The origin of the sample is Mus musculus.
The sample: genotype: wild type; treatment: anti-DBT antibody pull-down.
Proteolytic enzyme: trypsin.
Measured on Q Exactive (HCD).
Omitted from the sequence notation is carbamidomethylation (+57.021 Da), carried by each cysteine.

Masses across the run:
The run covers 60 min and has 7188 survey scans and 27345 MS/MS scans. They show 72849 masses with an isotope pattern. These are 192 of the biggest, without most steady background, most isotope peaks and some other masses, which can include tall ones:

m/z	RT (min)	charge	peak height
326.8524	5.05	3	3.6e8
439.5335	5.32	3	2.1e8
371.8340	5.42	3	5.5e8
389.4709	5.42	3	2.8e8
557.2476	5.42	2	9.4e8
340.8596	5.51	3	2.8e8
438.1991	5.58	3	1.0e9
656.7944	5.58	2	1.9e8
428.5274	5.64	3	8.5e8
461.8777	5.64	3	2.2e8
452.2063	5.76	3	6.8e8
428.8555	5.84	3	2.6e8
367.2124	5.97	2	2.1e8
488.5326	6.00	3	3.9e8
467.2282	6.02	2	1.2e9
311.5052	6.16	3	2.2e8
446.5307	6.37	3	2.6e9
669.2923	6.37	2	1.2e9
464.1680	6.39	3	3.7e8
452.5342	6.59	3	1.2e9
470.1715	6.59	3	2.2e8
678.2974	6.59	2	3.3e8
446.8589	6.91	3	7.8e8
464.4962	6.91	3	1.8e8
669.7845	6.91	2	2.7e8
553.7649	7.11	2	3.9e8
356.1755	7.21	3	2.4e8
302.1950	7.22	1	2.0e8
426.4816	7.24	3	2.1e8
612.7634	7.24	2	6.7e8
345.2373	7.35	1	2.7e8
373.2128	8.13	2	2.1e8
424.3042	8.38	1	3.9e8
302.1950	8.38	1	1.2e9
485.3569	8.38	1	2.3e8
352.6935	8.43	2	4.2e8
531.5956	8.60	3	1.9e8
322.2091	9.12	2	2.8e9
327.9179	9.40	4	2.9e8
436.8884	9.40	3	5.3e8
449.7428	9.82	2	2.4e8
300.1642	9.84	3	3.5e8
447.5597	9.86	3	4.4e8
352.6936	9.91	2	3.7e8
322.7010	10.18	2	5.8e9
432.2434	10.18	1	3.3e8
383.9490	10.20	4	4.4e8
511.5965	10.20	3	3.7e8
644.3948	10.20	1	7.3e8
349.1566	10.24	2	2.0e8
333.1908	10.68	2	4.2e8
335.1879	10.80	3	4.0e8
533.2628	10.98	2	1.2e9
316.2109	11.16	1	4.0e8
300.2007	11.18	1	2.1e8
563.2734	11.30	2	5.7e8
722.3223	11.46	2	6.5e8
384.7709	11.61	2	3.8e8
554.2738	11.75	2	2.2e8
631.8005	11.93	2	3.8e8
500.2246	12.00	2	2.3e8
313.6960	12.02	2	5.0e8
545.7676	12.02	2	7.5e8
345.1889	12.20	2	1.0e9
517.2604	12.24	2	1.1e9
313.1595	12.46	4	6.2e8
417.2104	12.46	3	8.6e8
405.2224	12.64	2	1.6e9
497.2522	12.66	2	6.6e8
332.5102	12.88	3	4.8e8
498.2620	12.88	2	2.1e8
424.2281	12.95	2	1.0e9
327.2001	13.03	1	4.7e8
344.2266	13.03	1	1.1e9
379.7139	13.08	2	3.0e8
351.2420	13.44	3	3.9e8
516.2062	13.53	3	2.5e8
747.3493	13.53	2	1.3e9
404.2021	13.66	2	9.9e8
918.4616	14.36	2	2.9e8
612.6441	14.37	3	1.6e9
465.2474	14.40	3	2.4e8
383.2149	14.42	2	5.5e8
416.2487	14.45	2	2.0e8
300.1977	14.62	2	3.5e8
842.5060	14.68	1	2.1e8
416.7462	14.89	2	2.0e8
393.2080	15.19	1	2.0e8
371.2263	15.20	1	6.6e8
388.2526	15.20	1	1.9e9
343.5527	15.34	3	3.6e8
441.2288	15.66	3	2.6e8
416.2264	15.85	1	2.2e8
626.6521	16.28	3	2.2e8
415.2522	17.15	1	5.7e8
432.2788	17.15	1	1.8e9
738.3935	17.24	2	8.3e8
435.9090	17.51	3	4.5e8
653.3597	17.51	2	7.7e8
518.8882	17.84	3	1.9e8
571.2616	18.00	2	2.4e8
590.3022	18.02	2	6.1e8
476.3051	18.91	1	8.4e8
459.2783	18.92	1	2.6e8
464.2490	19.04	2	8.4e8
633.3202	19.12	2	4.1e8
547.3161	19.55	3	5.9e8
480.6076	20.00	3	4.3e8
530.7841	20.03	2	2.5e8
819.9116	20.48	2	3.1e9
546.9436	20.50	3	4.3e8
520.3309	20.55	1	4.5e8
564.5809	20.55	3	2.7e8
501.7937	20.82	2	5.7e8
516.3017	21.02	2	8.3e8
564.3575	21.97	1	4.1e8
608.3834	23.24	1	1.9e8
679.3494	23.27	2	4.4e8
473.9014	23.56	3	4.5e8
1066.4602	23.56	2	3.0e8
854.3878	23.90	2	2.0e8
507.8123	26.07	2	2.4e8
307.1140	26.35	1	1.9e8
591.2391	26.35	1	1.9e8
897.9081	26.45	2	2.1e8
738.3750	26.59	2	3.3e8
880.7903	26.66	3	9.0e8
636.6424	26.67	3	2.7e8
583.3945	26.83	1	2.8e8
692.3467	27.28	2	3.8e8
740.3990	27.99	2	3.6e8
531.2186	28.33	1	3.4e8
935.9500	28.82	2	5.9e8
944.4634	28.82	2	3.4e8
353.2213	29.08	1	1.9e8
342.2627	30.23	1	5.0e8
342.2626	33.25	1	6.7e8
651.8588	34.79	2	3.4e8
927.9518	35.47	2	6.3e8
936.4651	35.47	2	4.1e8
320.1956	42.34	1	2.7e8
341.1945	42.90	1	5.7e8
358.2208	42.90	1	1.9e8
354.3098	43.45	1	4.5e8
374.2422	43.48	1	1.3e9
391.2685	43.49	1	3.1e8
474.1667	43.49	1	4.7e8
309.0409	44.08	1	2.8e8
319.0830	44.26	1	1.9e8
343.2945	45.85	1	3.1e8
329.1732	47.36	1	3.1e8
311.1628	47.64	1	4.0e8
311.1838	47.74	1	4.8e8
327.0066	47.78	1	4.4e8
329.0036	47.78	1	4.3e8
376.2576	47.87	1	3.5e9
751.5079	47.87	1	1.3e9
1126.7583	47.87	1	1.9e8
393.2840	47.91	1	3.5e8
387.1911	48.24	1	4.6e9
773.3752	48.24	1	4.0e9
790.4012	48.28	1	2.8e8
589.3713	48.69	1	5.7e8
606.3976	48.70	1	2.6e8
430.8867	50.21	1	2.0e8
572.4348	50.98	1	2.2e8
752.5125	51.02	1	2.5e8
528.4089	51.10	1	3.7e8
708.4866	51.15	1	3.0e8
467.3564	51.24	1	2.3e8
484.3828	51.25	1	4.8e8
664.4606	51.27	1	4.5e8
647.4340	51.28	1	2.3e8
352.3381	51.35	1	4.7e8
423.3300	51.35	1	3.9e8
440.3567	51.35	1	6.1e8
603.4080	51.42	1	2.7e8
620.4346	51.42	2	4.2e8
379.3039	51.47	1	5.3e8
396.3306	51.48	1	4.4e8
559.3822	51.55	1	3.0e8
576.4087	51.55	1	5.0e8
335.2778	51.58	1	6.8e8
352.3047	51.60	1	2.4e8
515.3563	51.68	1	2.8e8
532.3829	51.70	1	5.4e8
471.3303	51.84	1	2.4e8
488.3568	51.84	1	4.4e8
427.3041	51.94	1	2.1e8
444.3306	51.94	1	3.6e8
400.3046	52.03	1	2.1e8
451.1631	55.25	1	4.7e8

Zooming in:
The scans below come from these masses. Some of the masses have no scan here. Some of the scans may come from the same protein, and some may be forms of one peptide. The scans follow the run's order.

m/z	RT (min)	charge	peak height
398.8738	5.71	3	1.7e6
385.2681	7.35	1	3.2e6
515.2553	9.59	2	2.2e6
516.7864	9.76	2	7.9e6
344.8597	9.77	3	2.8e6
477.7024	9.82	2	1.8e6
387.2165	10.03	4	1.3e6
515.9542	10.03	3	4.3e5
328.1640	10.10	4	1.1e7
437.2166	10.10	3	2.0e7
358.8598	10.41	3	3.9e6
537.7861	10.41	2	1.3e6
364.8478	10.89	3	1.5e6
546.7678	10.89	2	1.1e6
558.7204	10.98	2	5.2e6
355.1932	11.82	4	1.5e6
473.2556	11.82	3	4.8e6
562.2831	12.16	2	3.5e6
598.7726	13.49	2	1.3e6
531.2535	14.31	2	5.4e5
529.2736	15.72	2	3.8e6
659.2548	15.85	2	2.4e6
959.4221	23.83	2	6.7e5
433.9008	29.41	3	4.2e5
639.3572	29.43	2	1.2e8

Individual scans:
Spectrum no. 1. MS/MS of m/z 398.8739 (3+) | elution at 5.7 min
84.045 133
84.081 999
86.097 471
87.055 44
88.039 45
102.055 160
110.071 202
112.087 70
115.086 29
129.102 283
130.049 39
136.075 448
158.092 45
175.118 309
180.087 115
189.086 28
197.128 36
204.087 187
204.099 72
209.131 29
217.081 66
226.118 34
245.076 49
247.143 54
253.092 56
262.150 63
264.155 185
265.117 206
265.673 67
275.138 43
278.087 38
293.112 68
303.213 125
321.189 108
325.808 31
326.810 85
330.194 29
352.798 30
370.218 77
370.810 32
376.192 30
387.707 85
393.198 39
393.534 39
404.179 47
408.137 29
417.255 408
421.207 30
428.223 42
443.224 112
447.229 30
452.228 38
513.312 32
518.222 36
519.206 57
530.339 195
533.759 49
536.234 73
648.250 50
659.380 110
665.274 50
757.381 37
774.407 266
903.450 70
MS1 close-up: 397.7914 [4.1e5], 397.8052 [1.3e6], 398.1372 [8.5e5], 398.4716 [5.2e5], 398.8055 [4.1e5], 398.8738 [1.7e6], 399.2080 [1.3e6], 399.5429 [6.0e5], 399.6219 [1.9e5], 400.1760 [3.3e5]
Candidate sequences:
- KYEDEINKR 99%
Source protein: Keratin, type II cytoskeletal 1 (KRT1, P04264, Homo sapiens) (or a close relative), a common contaminant
Interpreted peaks: 84.05 -> E-H2O immonium | 84.08 -> K-NH3 immonium | 86.10 -> L/I immonium | 87.06 -> N immonium | 88.04 -> D immonium | 102.06 -> E immonium | 112.09 -> R-NH3 immonium | 136.08 -> Y immonium | 158.09 -> y1-NH3+ | 175.12 -> y1+ | 209.13 -> y3++ | 217.08 -> int(ED-CO) | 245.08 -> int(ED) | 265.12 -> int(YE-CO) | 265.67 -> y4++ | 275.14 -> b2-NH3+ | 293.11 -> int(YE) | 303.21 -> y2+ | 321.19 -> y5-H2O++ | 330.19 -> y5++ | 387.71 -> y6++ | 393.20 -> prec-NH3+++ | 393.53 -> prec-NH3+++ 13C | 404.18 -> b3-NH3+ | 408.14 -> int(YED) | 417.26 -> y3+ | 421.21 -> b3+ | 443.22 -> y7-H2O++ | 452.23 -> y7++ | 513.31 -> y4-NH3+ | 518.22 -> b4-H2O+ | 519.21 -> b4-NH3+ | 530.34 -> y4+ | 533.76 -> y8++ | 536.23 -> b4+ | 648.25 -> b5-NH3+ | 659.38 -> y5+ | 665.27 -> b5+ | 757.38 -> y6-NH3+ | 774.41 -> y6+ | 903.45 -> y7+

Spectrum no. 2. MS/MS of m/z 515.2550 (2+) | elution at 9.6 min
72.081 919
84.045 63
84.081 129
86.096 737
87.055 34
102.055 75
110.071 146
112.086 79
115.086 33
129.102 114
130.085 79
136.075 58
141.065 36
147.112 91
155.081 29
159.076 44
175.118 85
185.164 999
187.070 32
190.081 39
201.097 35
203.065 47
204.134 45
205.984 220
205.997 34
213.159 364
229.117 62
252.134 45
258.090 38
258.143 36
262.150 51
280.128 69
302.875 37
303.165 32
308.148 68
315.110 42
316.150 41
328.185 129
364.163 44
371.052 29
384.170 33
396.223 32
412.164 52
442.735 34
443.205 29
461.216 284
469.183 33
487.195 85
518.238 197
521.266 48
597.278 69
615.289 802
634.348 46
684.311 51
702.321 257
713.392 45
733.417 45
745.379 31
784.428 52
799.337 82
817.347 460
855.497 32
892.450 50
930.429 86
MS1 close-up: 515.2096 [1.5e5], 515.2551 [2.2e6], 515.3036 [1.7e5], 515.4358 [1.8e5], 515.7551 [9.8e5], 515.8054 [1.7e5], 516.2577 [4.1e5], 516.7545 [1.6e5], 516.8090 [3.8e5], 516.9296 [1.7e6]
Candidate sequences:
- VLDSPGPCGK 99%
Source protein: Titin (Ttn, A2ASS6)
Interpreted peaks: 72.08 -> V immonium | 84.08 -> K-NH3 immonium | 86.10 -> L/I immonium | 129.10 -> y1-H2O+ | 130.09 -> y1-NH3+ | 147.11 -> y1+ | 155.08 -> int(PG) | 185.16 -> a2+ | 203.07 -> int(DS) | 204.13 -> y2+ | 213.16 -> b2+ | 229.12 -> int(LD) | 252.13 -> int(PGP) | 258.09 -> int(PC) | 308.15 -> y6++ | 315.11 -> int(GPC) | 316.15 -> int(LDS) | 328.19 -> b3+ | 364.16 -> y3+ | 412.16 -> int(PGPC) | 443.21 -> y4-H2O+ | 461.22 -> y4+ | 469.18 -> int(PGPCG) | 518.24 -> y5+ | 615.29 -> y6+ | 684.31 -> y7-H2O+ | 702.32 -> y7+ | 799.34 -> y8-H2O+ | 817.35 -> y8+ | 930.43 -> y9+

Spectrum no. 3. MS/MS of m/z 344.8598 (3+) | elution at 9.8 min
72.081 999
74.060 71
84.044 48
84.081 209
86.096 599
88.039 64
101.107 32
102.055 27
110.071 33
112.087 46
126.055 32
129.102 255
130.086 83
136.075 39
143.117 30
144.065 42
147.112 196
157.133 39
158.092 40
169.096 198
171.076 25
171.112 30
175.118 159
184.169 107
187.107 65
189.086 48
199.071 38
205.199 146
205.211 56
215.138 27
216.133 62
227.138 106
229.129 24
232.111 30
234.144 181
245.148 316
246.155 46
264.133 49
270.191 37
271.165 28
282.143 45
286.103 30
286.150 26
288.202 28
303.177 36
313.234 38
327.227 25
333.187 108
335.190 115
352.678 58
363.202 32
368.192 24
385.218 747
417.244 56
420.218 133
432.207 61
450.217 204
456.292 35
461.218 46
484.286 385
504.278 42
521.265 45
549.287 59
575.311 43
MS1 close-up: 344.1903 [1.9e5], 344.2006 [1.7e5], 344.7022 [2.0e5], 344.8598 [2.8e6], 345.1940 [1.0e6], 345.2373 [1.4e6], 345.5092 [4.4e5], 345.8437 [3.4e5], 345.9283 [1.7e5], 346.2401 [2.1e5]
Candidate sequences:
- RLDVVDTSK 99%
Source protein: Titin (Ttn, A2ASS6)
Interpreted peaks: 72.08 -> V immonium | 74.06 -> y1++ | 84.08 -> K-NH3 immonium | 86.10 -> L/I immonium | 88.04 -> D immonium | 101.11 -> K immonium | 112.09 -> R-NH3 immonium | 129.10 -> y1-H2O+ | 130.09 -> y1-NH3+ | 147.11 -> y1+ | 171.08 -> int(TS-H2O) | 189.09 -> int(TS) | 216.13 -> y2-H2O+ | 234.14 -> y2+ | 270.19 -> b2+ | 335.19 -> y3+ | 368.19 -> b3-NH3+ | 385.22 -> b3+ | 432.21 -> y4-H2O+ | 450.22 -> y4+ | 456.29 -> a4+ | 484.29 -> b4+ | 549.29 -> y5+

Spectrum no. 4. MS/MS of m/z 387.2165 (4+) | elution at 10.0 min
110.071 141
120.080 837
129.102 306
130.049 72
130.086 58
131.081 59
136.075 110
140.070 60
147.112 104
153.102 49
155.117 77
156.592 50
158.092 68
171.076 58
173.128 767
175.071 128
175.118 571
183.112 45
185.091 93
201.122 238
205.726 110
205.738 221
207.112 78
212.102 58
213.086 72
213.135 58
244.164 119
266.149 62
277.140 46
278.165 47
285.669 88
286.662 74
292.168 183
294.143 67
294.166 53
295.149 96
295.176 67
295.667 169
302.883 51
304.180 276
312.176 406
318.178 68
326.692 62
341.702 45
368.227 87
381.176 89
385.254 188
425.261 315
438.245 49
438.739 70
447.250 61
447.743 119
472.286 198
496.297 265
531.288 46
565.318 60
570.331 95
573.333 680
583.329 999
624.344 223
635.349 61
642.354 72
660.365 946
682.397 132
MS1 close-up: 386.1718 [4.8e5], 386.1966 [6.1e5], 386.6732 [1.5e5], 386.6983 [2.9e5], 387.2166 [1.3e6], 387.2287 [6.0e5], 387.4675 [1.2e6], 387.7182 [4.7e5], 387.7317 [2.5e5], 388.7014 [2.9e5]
Candidate sequences:
- KKGSSFQTVSALHR 99%
Source protein: Myosin-6 (Myh6, Q02566) (or a close relative)
Interpreted peaks: 110.07 -> H immonium | 120.08 -> F immonium | 129.10 -> b2++ | 156.59 -> y2++ | 158.09 -> y1-NH3+ | 173.13 -> int(TV-CO) | 175.07 -> int(SS) | 175.12 -> y1+ | 183.11 -> int(TV-H2O) | 201.12 -> int(TV) | 213.14 -> y3++ | 292.17 -> y5++ | 294.17 -> y2-H2O+ | 295.15 -> y2-NH3+ | 312.18 -> y2+ | 318.18 -> b6++ | 341.70 -> y6++ | 425.26 -> y3+ | 447.25 -> y8-H2O++ | 447.74 -> y8-NH3++ | 496.30 -> y4+ | 565.32 -> y5-H2O+ | 583.33 -> y5+ | 635.35 -> b6+ | 682.40 -> y6+

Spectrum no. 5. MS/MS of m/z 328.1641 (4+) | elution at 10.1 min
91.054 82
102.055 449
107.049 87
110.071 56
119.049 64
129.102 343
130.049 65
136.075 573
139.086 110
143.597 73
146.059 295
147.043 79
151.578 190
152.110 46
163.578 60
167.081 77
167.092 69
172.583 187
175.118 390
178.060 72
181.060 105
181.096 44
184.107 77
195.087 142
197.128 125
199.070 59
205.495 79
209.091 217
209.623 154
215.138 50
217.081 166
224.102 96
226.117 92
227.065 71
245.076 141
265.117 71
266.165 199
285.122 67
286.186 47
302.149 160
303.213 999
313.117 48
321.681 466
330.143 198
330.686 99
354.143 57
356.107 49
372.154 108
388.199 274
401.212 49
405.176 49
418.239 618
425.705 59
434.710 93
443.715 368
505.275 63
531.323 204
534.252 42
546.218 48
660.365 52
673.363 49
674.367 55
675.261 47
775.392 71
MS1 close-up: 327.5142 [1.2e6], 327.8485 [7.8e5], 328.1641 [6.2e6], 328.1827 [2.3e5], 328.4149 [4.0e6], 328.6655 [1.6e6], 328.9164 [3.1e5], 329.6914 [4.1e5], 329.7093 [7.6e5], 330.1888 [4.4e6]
Candidate sequences:
- NKYEDEIN[Deamidated]KR 99%
Source protein: Keratin, type II cytoskeletal 1 (KRT1, P04264, Homo sapiens) (or a close relative), a common contaminant
Interpreted peaks: 102.06 -> E immonium | 136.08 -> Y immonium | 143.60 -> y2-NH3++ | 152.11 -> y2++ | 175.12 -> y1+ | 209.62 -> y3++ | 217.08 -> int(ED-CO) | 226.12 -> b2-NH3+ | 227.07 -> int(ED-H2O) | 245.08 -> int(ED) | 266.17 -> y4++ | 286.19 -> y2-NH3+ | 302.15 -> y7+++ | 303.21 -> y2+ | 321.68 -> y5-H2O++ | 330.69 -> y5++ | 388.20 -> y6++ | 401.21 -> y3-NH3+ | 418.24 -> y3+ | 443.72 -> y7-H2O++ | 531.32 -> y4+ | 534.25 -> y8++ | 660.37 -> y5+ | 775.39 -> y6+

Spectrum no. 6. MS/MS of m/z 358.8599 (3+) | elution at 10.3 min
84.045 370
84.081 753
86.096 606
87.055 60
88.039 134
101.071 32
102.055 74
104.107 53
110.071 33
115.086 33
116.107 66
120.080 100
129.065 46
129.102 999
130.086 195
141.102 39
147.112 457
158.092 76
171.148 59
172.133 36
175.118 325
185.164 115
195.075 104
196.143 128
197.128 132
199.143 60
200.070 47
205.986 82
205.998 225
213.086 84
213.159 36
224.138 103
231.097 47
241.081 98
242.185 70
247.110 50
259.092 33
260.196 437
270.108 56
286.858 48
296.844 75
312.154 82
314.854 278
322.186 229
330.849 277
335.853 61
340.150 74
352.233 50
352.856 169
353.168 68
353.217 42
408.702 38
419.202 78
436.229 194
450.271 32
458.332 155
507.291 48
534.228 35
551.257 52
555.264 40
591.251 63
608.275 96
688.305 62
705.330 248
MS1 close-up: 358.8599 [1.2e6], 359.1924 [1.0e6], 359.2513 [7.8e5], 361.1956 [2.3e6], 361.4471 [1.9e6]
Candidate sequences:
- QLKPGDNFR 99%
Source protein: Titin (Ttn, A2ASS6)
Interpreted peaks: 84.05 -> Q-NH3 immonium | 84.08 -> K-NH3 immonium | 86.10 -> L/I immonium | 87.06 -> N immonium | 88.04 -> D immonium | 101.07 -> a1+ | 120.08 -> F immonium | 158.09 -> y1-NH3+ | 175.12 -> y1+ | 224.14 -> b2-H2O+ | 270.11 -> int(PGD) | 322.19 -> y2+ | 352.23 -> b3-H2O+ | 352.86 -> prec-H2O+++ | 353.17 -> y6++ | 353.22 -> b3-NH3+ | 408.70 -> y7-NH3++ | 419.20 -> y3-NH3+ | 436.23 -> y3+ | 450.27 -> b4-NH3+ | 507.29 -> b5-NH3+ | 534.23 -> y4-NH3+ | 551.26 -> y4+ | 591.25 -> y5-NH3+ | 608.28 -> y5+ | 688.31 -> y6-NH3+ | 705.33 -> y6+

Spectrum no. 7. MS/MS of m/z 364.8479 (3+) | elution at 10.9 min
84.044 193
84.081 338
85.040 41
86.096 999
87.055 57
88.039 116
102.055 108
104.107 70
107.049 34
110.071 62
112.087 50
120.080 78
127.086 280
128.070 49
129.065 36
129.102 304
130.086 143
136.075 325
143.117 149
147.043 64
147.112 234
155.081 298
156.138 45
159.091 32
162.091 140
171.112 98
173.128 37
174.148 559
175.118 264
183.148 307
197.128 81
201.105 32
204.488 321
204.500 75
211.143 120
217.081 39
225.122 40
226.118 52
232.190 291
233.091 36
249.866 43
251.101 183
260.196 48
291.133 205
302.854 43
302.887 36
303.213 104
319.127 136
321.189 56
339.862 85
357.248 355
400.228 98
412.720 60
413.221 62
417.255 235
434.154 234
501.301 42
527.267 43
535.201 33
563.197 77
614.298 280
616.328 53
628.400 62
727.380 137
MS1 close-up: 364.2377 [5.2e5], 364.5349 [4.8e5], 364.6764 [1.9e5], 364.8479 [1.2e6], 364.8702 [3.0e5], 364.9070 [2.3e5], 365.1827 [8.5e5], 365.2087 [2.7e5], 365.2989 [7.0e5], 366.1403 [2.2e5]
Compared with scan 1, the neutral mass is about 102.08 Da lighter. Recurring here: scan 1's y1+, y2+ and y3+. Shifted by that mass: scan 1's b3+ to 319.13 (b2+ here), b4+ to 434.15 (b3+ here), b5+ to 563.20 (b4+ here).
Candidate sequences:
- [Delta:H(2)C(2)]-YEDEINKR 90%
Source protein: Keratin, type II cytoskeletal 1 (KRT1, P04264, Homo sapiens) (or a close relative), a common contaminant
Interpreted peaks: 84.04 -> E-H2O immonium | 84.08 -> K-NH3 immonium | 86.10 -> L/I immonium | 87.06 -> N immonium | 88.04 -> D immonium | 102.06 -> E immonium | 112.09 -> R-NH3 immonium | 136.08 -> Y immonium | 162.09 -> a1+ | 175.12 -> y1+ | 291.13 -> a2+ | 303.21 -> y2+ | 319.13 -> b2+ | 321.19 -> y5-H2O++ | 400.23 -> y3-NH3+ | 417.26 -> y3+ | 434.15 -> b3+ | 535.20 -> a4+ | 563.20 -> b4+

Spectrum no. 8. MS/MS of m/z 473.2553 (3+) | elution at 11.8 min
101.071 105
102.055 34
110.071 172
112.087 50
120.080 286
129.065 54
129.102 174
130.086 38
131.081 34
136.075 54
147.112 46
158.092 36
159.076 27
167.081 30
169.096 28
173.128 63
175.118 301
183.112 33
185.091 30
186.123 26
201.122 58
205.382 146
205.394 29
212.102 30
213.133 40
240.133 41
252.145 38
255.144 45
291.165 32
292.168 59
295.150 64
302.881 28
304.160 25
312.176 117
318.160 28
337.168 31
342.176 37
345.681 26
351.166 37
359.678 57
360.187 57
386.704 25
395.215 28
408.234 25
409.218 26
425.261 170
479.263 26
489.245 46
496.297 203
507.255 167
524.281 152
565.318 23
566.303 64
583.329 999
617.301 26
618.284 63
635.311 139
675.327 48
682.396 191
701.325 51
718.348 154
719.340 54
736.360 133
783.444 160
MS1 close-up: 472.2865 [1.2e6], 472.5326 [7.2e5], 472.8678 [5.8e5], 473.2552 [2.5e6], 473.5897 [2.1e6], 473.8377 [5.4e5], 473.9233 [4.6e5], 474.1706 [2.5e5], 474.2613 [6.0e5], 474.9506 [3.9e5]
Compared with scan 4, the neutral mass is about 128.09 Da lighter. Shared peaks include scan 4's y1+, y2+, y3+, y3++, y4+, y5+, y5++ and y6+. Shifted by that mass: scan 4's b6+ to 507.26 (b5+ here).
Candidate sequences:
- KGSSFQTVSALHR 99%
Source protein: Myosin-6 (Myh6, Q02566) (or a close relative)
Interpreted peaks: 101.07 -> Q immonium | 110.07 -> H immonium | 112.09 -> R-NH3 immonium | 120.08 -> F immonium | 131.08 -> int(SA-CO) | 158.09 -> y1-NH3+ | 159.08 -> int(SA) | 169.10 -> b2-NH3+ | 173.13 -> int(TV-CO) | 175.12 -> y1+ | 183.11 -> int(TV-H2O) | 186.12 -> b2+ | 201.12 -> int(TV) | 213.13 -> y3++ | 255.14 -> b3-H2O+ | 292.17 -> y5++ | 295.15 -> y2-NH3+ | 312.18 -> y2+ | 318.16 -> b6++ | 342.18 -> b4-H2O+ | 359.68 -> b7-H2O++ | 360.19 -> b4+ | 408.23 -> y3-NH3+ | 409.22 -> int(SALH) | 425.26 -> y3+ | 489.25 -> b5-H2O+ | 496.30 -> y4+ | 507.26 -> b5+ | 565.32 -> y5-H2O+ | 566.30 -> y5-NH3+ | 583.33 -> y5+ | 617.30 -> b6-H2O+ | 618.28 -> b6-NH3+ | 635.31 -> b6+ | 682.40 -> y6+ | 718.35 -> b7-H2O+ | 736.36 -> b7+ | 783.44 -> y7+

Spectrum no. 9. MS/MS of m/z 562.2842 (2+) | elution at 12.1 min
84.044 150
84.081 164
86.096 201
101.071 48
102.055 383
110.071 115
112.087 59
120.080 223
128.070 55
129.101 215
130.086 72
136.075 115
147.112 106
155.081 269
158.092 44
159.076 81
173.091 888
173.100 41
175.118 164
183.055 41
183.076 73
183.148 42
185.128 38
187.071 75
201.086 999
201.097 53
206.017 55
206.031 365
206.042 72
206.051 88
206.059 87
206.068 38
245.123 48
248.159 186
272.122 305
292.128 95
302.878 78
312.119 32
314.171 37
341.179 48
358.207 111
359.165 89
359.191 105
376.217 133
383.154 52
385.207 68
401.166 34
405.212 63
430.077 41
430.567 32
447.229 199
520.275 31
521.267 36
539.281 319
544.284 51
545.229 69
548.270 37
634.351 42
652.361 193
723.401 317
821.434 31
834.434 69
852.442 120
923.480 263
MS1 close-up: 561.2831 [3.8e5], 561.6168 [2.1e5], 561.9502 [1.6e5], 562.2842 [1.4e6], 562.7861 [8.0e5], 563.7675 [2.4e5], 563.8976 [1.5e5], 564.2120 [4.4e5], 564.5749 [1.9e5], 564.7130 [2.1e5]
Candidate sequences:
- AEAEALYQTK 99%
Source protein: Keratin, type II cytoskeletal 2 oral (Krt76, Q3UV17) (or a close relative), a common contaminant
Interpreted peaks: 84.04 -> E-H2O immonium | 84.08 -> K-NH3 immonium | 86.10 -> L/I immonium | 101.07 -> Q immonium | 102.06 -> E immonium | 129.10 -> y1-H2O+ | 130.09 -> y1-NH3+ | 136.08 -> Y immonium | 147.11 -> y1+ | 173.09 -> a2+ | 183.08 -> b2-H2O+ | 185.13 -> int(AL) | 201.09 -> b2+ | 248.16 -> y2+ | 272.12 -> b3+ | 292.13 -> int(YQ) | 314.17 -> int(EAL) | 358.21 -> y3-H2O+ | 359.19 -> y3-NH3+ | 376.22 -> y3+ | 383.15 -> b4-H2O+ | 385.21 -> int(AEAL) | 401.17 -> b4+ | 405.21 -> int(LYQ) | 521.27 -> y4-H2O+ | 539.28 -> y4+ | 634.35 -> y5-H2O+ | 652.36 -> y5+ | 723.40 -> y6+ | 834.43 -> y7-H2O+ | 852.44 -> y7+ | 923.48 -> y8+

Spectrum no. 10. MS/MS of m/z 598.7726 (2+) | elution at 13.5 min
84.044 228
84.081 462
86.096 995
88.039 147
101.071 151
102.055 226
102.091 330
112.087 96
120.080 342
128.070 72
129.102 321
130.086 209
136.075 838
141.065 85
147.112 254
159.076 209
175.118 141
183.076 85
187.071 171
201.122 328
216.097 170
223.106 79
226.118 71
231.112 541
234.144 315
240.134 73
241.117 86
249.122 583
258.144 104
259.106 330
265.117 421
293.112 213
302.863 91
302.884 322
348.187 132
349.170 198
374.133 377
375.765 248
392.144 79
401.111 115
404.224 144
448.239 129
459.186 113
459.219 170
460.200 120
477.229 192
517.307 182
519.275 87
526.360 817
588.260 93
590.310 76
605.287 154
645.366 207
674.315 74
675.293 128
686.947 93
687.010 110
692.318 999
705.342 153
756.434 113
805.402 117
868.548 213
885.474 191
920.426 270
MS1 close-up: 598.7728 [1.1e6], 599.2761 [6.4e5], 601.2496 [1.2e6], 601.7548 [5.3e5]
Candidate sequences:
- EFDISQQN[Deamidated]SK 75%
- EFDISQQ[Deamidated]NSK 20%
These differ only in where the modification sits.
Source protein: Myosin-6 (Myh6, Q02566)
Interpreted peaks (top candidate): 84.04 -> E-H2O immonium | 84.08 -> K-NH3 immonium | 86.10 -> L/I immonium | 88.04 -> D immonium | 101.07 -> Q immonium | 102.06 -> a1+ | 120.08 -> F immonium | 129.10 -> y1-H2O+ | 130.09 -> y1-NH3+ | 147.11 -> y1+ | 201.12 -> int(IS) | 216.10 -> int(SQ) | 234.14 -> y2+ | 249.12 -> a2+ | 259.11 -> b2-H2O+ | 349.17 -> y3+ | 374.13 -> b3-H2O+ | 392.14 -> b3+ | 459.22 -> y4-H2O+ | 460.20 -> y4-NH3+ | 477.23 -> y4+ | 588.26 -> y5-NH3+ | 605.29 -> y5+ | 675.29 -> y6-NH3+ | 692.32 -> y6+ | 805.40 -> y7+ | 920.43 -> y8+

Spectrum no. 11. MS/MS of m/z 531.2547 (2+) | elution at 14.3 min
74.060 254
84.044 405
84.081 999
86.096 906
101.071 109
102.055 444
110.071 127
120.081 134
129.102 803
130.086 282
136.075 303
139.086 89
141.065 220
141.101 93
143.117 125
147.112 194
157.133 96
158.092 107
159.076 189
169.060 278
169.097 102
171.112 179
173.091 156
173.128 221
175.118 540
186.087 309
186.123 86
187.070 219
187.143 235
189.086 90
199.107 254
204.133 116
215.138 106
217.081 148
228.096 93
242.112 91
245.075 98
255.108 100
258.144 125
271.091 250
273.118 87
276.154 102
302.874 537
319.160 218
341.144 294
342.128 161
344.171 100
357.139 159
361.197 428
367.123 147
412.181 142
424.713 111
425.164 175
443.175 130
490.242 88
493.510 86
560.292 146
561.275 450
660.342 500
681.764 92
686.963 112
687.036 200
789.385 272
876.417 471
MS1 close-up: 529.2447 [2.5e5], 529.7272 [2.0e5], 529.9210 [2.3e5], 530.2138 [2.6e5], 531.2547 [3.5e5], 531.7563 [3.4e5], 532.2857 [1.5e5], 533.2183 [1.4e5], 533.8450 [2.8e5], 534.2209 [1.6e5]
Candidate sequences:
- ANSEVAQ[Deamidated]WR 99%
Source protein: Myosin-6 (Myh6, Q02566) (or a close relative)
Interpreted peaks: 84.04 -> E-H2O immonium | 102.06 -> E immonium | 158.09 -> a2+ | 169.06 -> b2-NH3+ | 175.12 -> y1+ | 186.09 -> b2+ | 255.11 -> b3-H2O+ | 273.12 -> b3+ | 344.17 -> y2-NH3+ | 361.20 -> y2+ | 490.24 -> y3+ | 561.28 -> y4+ | 660.34 -> y5+ | 789.39 -> y6+ | 876.42 -> y7+

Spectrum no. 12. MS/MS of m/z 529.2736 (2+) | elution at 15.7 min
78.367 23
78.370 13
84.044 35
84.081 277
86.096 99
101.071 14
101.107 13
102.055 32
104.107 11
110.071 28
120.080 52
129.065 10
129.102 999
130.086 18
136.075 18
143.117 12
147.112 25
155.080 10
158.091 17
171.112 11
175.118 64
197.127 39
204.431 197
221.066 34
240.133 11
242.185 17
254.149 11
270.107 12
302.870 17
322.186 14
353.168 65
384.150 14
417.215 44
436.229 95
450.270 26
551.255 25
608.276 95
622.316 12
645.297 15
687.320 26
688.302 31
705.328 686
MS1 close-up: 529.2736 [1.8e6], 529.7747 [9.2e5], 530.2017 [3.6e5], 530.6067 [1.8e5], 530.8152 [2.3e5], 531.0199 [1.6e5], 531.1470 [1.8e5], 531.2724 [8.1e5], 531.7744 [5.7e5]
Against scan 6, this peptide measures about 17.03 Da lighter. Recurring here: that scan's y1+, y2+, y3+, y4+, y5+, y6+ and y6++.
Candidate sequences:
- [Gln->pyro-Glu]-QLKPGDNFR 99%
Source protein: Titin (Ttn, A2ASS6)
Interpreted peaks: 84.04 -> a1+ | 84.08 -> K-NH3 immonium | 86.10 -> L/I immonium | 101.07 -> Q immonium | 101.11 -> K immonium | 120.08 -> F immonium | 155.08 -> int(PG) | 158.09 -> y1-NH3+ | 175.12 -> y1+ | 197.13 -> a2+ | 242.19 -> int(LK) | 254.15 -> b5++ | 270.11 -> int(PGD) | 322.19 -> y2+ | 353.17 -> y6++ | 384.15 -> int(PGDN) | 417.22 -> y7++ | 436.23 -> y3+ | 450.27 -> b4+ | 551.26 -> y4+ | 608.28 -> y5+ | 622.32 -> b6+ | 687.32 -> y6-H2O+ | 688.30 -> y6-NH3+ | 705.33 -> y6+

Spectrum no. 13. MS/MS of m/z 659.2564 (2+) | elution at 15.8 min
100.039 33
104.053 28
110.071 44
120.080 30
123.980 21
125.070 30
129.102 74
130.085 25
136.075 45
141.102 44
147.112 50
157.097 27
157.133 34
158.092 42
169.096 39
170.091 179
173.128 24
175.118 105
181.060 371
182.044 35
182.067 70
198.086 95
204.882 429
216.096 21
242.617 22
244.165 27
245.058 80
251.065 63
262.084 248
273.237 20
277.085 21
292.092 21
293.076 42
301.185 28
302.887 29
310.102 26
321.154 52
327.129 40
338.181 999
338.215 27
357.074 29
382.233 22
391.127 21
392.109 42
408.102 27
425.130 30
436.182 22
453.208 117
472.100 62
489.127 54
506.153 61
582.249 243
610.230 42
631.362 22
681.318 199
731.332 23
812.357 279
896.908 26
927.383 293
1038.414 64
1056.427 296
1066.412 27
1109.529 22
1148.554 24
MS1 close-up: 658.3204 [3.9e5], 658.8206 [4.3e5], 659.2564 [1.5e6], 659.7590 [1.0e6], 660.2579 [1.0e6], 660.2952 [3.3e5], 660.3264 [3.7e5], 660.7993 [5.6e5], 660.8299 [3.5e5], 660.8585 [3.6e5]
Candidate sequences:
- NM[Oxidation]Q[Deamidated]DMVEDYR 99%
Source protein: Keratin, type II cytoskeletal 1 (KRT1, P04264, Homo sapiens) (or a close relative), a common contaminant
Interpreted peaks: 104.05 -> M immonium | 136.08 -> Y immonium | 158.09 -> y1-NH3+ | 175.12 -> y1+ | 198.09 -> b2-CH4SO+ | 245.06 -> b2-NH3+ | 262.08 -> b2+ | 277.09 -> int(M[Oxidation]Q[Deamidated]) | 321.15 -> y2-NH3+ | 327.13 -> b3-CH4SO+ | 338.18 -> y2+ | 391.13 -> b3+ | 392.11 -> int(M[Oxidation]Q[Deamidated]D) | 436.18 -> y3-NH3+ | 453.21 -> y3+ | 489.13 -> b4-NH3+ | 506.15 -> b4+ | 582.25 -> y4+ | 681.32 -> y5+ | 812.36 -> y6+ | 927.38 -> y7+ | 1038.41 -> y8-H2O+ | 1056.43 -> y8+

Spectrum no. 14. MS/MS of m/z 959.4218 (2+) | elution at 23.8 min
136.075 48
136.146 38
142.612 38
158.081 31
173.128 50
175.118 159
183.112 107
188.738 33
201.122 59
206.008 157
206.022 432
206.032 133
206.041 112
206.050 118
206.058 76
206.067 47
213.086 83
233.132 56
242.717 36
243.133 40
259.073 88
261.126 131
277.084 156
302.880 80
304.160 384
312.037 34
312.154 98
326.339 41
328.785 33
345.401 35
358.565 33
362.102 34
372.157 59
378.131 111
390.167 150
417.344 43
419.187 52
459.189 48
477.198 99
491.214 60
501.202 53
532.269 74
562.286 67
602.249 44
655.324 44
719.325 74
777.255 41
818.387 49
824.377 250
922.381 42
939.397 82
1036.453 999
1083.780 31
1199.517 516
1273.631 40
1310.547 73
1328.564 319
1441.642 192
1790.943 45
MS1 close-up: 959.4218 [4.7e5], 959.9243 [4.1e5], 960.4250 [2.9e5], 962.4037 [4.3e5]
Candidate sequences:
- VTEM[Oxidation]LEYPDYELDER 99%
Source protein: Titin (Ttn, A2ASS6)
Interpreted peaks: 136.08 -> Y immonium | 173.13 -> a2+ | 175.12 -> y1+ | 183.11 -> b2-H2O+ | 201.12 -> b2+ | 213.09 -> int(PD) | 233.13 -> int(M[Oxidation]L-CO) | 243.13 -> int(LE) | 259.07 -> int(EM[Oxidation]-H2O) | 261.13 -> int(M[Oxidation]L) | 277.08 -> int(EM[Oxidation]) | 304.16 -> y2+ | 312.15 -> b3-H2O+ | 372.16 -> int(EM[Oxidation]L-H2O) | 378.13 -> int(TEM[Oxidation]) | 390.17 -> int(EM[Oxidation]L) | 419.19 -> y3+ | 459.19 -> b4-H2O+ | 477.20 -> b4+ | 491.21 -> int(TEM[Oxidation]L) | 532.27 -> y4+ | 655.32 -> b6-CH4SO+ | 719.33 -> b6+ | 818.39 -> b7-CH4SO+ | 824.38 -> y6+ | 922.38 -> y7-NH3+ | 939.40 -> y7+ | 1036.45 -> y8+ | 1199.52 -> y9+ | 1310.55 -> y10-H2O+ | 1328.56 -> y10+ | 1441.64 -> y11+

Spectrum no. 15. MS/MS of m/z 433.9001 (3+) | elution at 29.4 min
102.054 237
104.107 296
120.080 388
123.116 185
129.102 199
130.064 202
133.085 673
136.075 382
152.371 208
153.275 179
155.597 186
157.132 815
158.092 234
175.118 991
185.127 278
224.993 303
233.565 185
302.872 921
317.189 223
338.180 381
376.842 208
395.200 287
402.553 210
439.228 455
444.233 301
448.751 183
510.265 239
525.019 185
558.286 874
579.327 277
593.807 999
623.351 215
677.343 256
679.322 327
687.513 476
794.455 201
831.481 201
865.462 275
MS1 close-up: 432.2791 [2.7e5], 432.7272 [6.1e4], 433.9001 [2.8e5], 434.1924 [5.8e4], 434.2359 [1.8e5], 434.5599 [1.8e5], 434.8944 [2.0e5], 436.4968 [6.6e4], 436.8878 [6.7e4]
Candidate sequences:
- LALDLEIATYR + a sodium ion in place of a proton (+21.982 Da) (site open) 65%
- LALDIEIATYR + a sodium ion in place of a proton (+21.982 Da) (site open) 20%
Leucine and isoleucine cannot be told apart here.
Source protein: Keratin, type II cytoskeletal 1 (KRT1, P04264, Homo sapiens) (or a close relative), a common contaminant
Interpreted peaks (top candidate): 136.08 -> Y immonium | 157.13 -> a2+ | 158.09 -> y1-NH3+ | 175.12 -> y1+ | 185.13 -> b2+ | 338.18 -> y2+ | 439.23 -> y3+ | 444.23 -> y7++ | 510.27 -> y4+ | 558.29 -> y9++ | 593.81 -> y10++ | 623.35 -> y5+ | 677.34 -> b6+

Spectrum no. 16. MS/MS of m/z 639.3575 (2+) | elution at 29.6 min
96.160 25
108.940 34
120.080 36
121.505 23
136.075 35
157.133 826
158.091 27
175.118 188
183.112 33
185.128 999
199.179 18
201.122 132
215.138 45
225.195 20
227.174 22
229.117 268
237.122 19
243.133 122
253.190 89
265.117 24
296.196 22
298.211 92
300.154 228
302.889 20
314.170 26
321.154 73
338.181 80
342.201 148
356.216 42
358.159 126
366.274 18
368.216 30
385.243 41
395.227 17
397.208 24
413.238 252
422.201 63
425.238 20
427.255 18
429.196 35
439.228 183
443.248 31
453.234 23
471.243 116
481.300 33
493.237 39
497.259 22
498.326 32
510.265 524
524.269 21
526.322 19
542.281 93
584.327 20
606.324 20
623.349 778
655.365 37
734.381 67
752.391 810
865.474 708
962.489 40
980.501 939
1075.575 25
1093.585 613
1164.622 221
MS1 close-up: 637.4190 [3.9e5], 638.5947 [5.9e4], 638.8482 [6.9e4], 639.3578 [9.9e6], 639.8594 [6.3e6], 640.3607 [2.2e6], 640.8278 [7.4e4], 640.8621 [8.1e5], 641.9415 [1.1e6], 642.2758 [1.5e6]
Candidate sequences:
- LALDIEIATYR 50%
- LALDLEIATYR 50%
Leucine and isoleucine cannot be told apart here.
Source protein: Keratin, type II cytoskeletal 1 (KRT1, P04264, Homo sapiens) (or a close relative), a common contaminant
Interpreted peaks (top candidate): 136.08 -> Y immonium | 157.13 -> a2+ | 158.09 -> y1-NH3+ | 175.12 -> y1+ | 185.13 -> b2+ | 201.12 -> int(LD-CO) | 215.14 -> int(IE-CO) | 229.12 -> int(LD) | 237.12 -> int(TY-CO) | 243.13 -> int(IE) | 265.12 -> int(TY) | 298.21 -> b3+ | 300.15 -> int(ALD) | 314.17 -> int(EIA) | 321.15 -> y2-NH3+ | 338.18 -> y2+ | 342.20 -> int(LDI) | 356.22 -> int(IEI) | 358.16 -> int(DIE) | 385.24 -> a4+ | 395.23 -> b4-H2O+ | 413.24 -> b4+ | 422.20 -> y3-NH3+ | 427.26 -> int(IEIA) | 439.23 -> y3+ | 471.24 -> int(LDIE) | 493.24 -> y4-NH3+ | 498.33 -> a5+ | 510.27 -> y4+ | 526.32 -> b5+ | 606.32 -> y5-NH3+ | 623.35 -> y5+ | 655.37 -> b6+ | 734.38 -> y6-H2O+ | 752.39 -> y6+ | 865.47 -> y7+ | 962.49 -> y8-H2O+ | 980.50 -> y8+ | 1075.58 -> y9-H2O+ | 1093.59 -> y9+ | 1164.62 -> y10+

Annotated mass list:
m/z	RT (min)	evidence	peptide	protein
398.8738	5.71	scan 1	KYEDEINKR	KRT1 of Homo sapiens (or a close relative), a contaminant
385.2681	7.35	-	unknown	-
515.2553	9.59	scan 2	VLDSPGPCGK	Ttn
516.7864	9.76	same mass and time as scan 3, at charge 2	RLDVVDTSK	Ttn
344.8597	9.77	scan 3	RLDVVDTSK	Ttn
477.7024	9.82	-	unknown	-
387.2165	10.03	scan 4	KKGSSFQTVSALHR	Myh6 (or a close relative)
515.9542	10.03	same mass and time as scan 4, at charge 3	KKGSSFQTVSALHR	Myh6 (or a close relative)
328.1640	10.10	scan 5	NKYEDEIN[Deamidated]KR	KRT1 of Homo sapiens (or a close relative), a contaminant
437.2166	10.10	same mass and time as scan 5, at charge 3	NKYEDEIN[Deamidated]KR	KRT1 of Homo sapiens (or a close relative), a contaminant
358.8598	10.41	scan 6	QLKPGDNFR	Ttn
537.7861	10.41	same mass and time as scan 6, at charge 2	QLKPGDNFR	Ttn
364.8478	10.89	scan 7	[Delta:H(2)C(2)]-YEDEINKR	KRT1 of Homo sapiens (or a close relative), a contaminant
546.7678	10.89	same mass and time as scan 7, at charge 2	[Delta:H(2)C(2)]-YEDEINKR	KRT1 of Homo sapiens (or a close relative), a contaminant
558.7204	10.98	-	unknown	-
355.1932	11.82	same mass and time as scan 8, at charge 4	KGSSFQTVSALHR	Myh6 (or a close relative)
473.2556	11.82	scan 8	KGSSFQTVSALHR	Myh6 (or a close relative)
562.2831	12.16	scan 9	AEAEALYQTK	Krt76 (or a close relative), a contaminant
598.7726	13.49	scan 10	EFDISQQN[Deamidated]SK (site uncertain)	Myh6
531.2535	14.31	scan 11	ANSEVAQ[Deamidated]WR	Myh6 (or a close relative)
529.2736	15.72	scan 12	[Gln->pyro-Glu]-QLKPGDNFR	Ttn
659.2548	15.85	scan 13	NM[Oxidation]Q[Deamidated]DMVEDYR	KRT1 of Homo sapiens (or a close relative), a contaminant
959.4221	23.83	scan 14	VTEM[Oxidation]LEYPDYELDER	Ttn
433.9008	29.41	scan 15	LALDLEIATYR and a sodium ion in place of a proton (+21.982 Da), position not fixed by the fragments (I or L uncertain)	KRT1 of Homo sapiens (or a close relative), a contaminant
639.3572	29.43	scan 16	LALDIEIATYR (I or L uncertain)	KRT1 of Homo sapiens (or a close relative), a contaminant

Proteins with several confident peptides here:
- Scans 1, 5, 7, 13, 15 and 16: 6 peptides of Keratin, type II cytoskeletal 1 (KRT1, P04264, Homo sapiens), a common contaminant. These scans cover residues 258-277 and 473-483 of its 644 residues. 5 of the peptides could also come from a close relative.
- Scans 2, 3, 6, 12 and 14: 4 peptides of Titin (Ttn, A2ASS6). These scans cover residues 30340-30348, 30926-30935, 31916-31930 and 33186-33194 of its 35213 residues.
- Scans 4, 8, 10 and 11: 4 peptides of Myosin-6 (Myh6, Q02566). These scans cover residues 641-654, 1086-1095 and 1366-1374 of its 1938 residues. 3 of the peptides could also come from a close relative.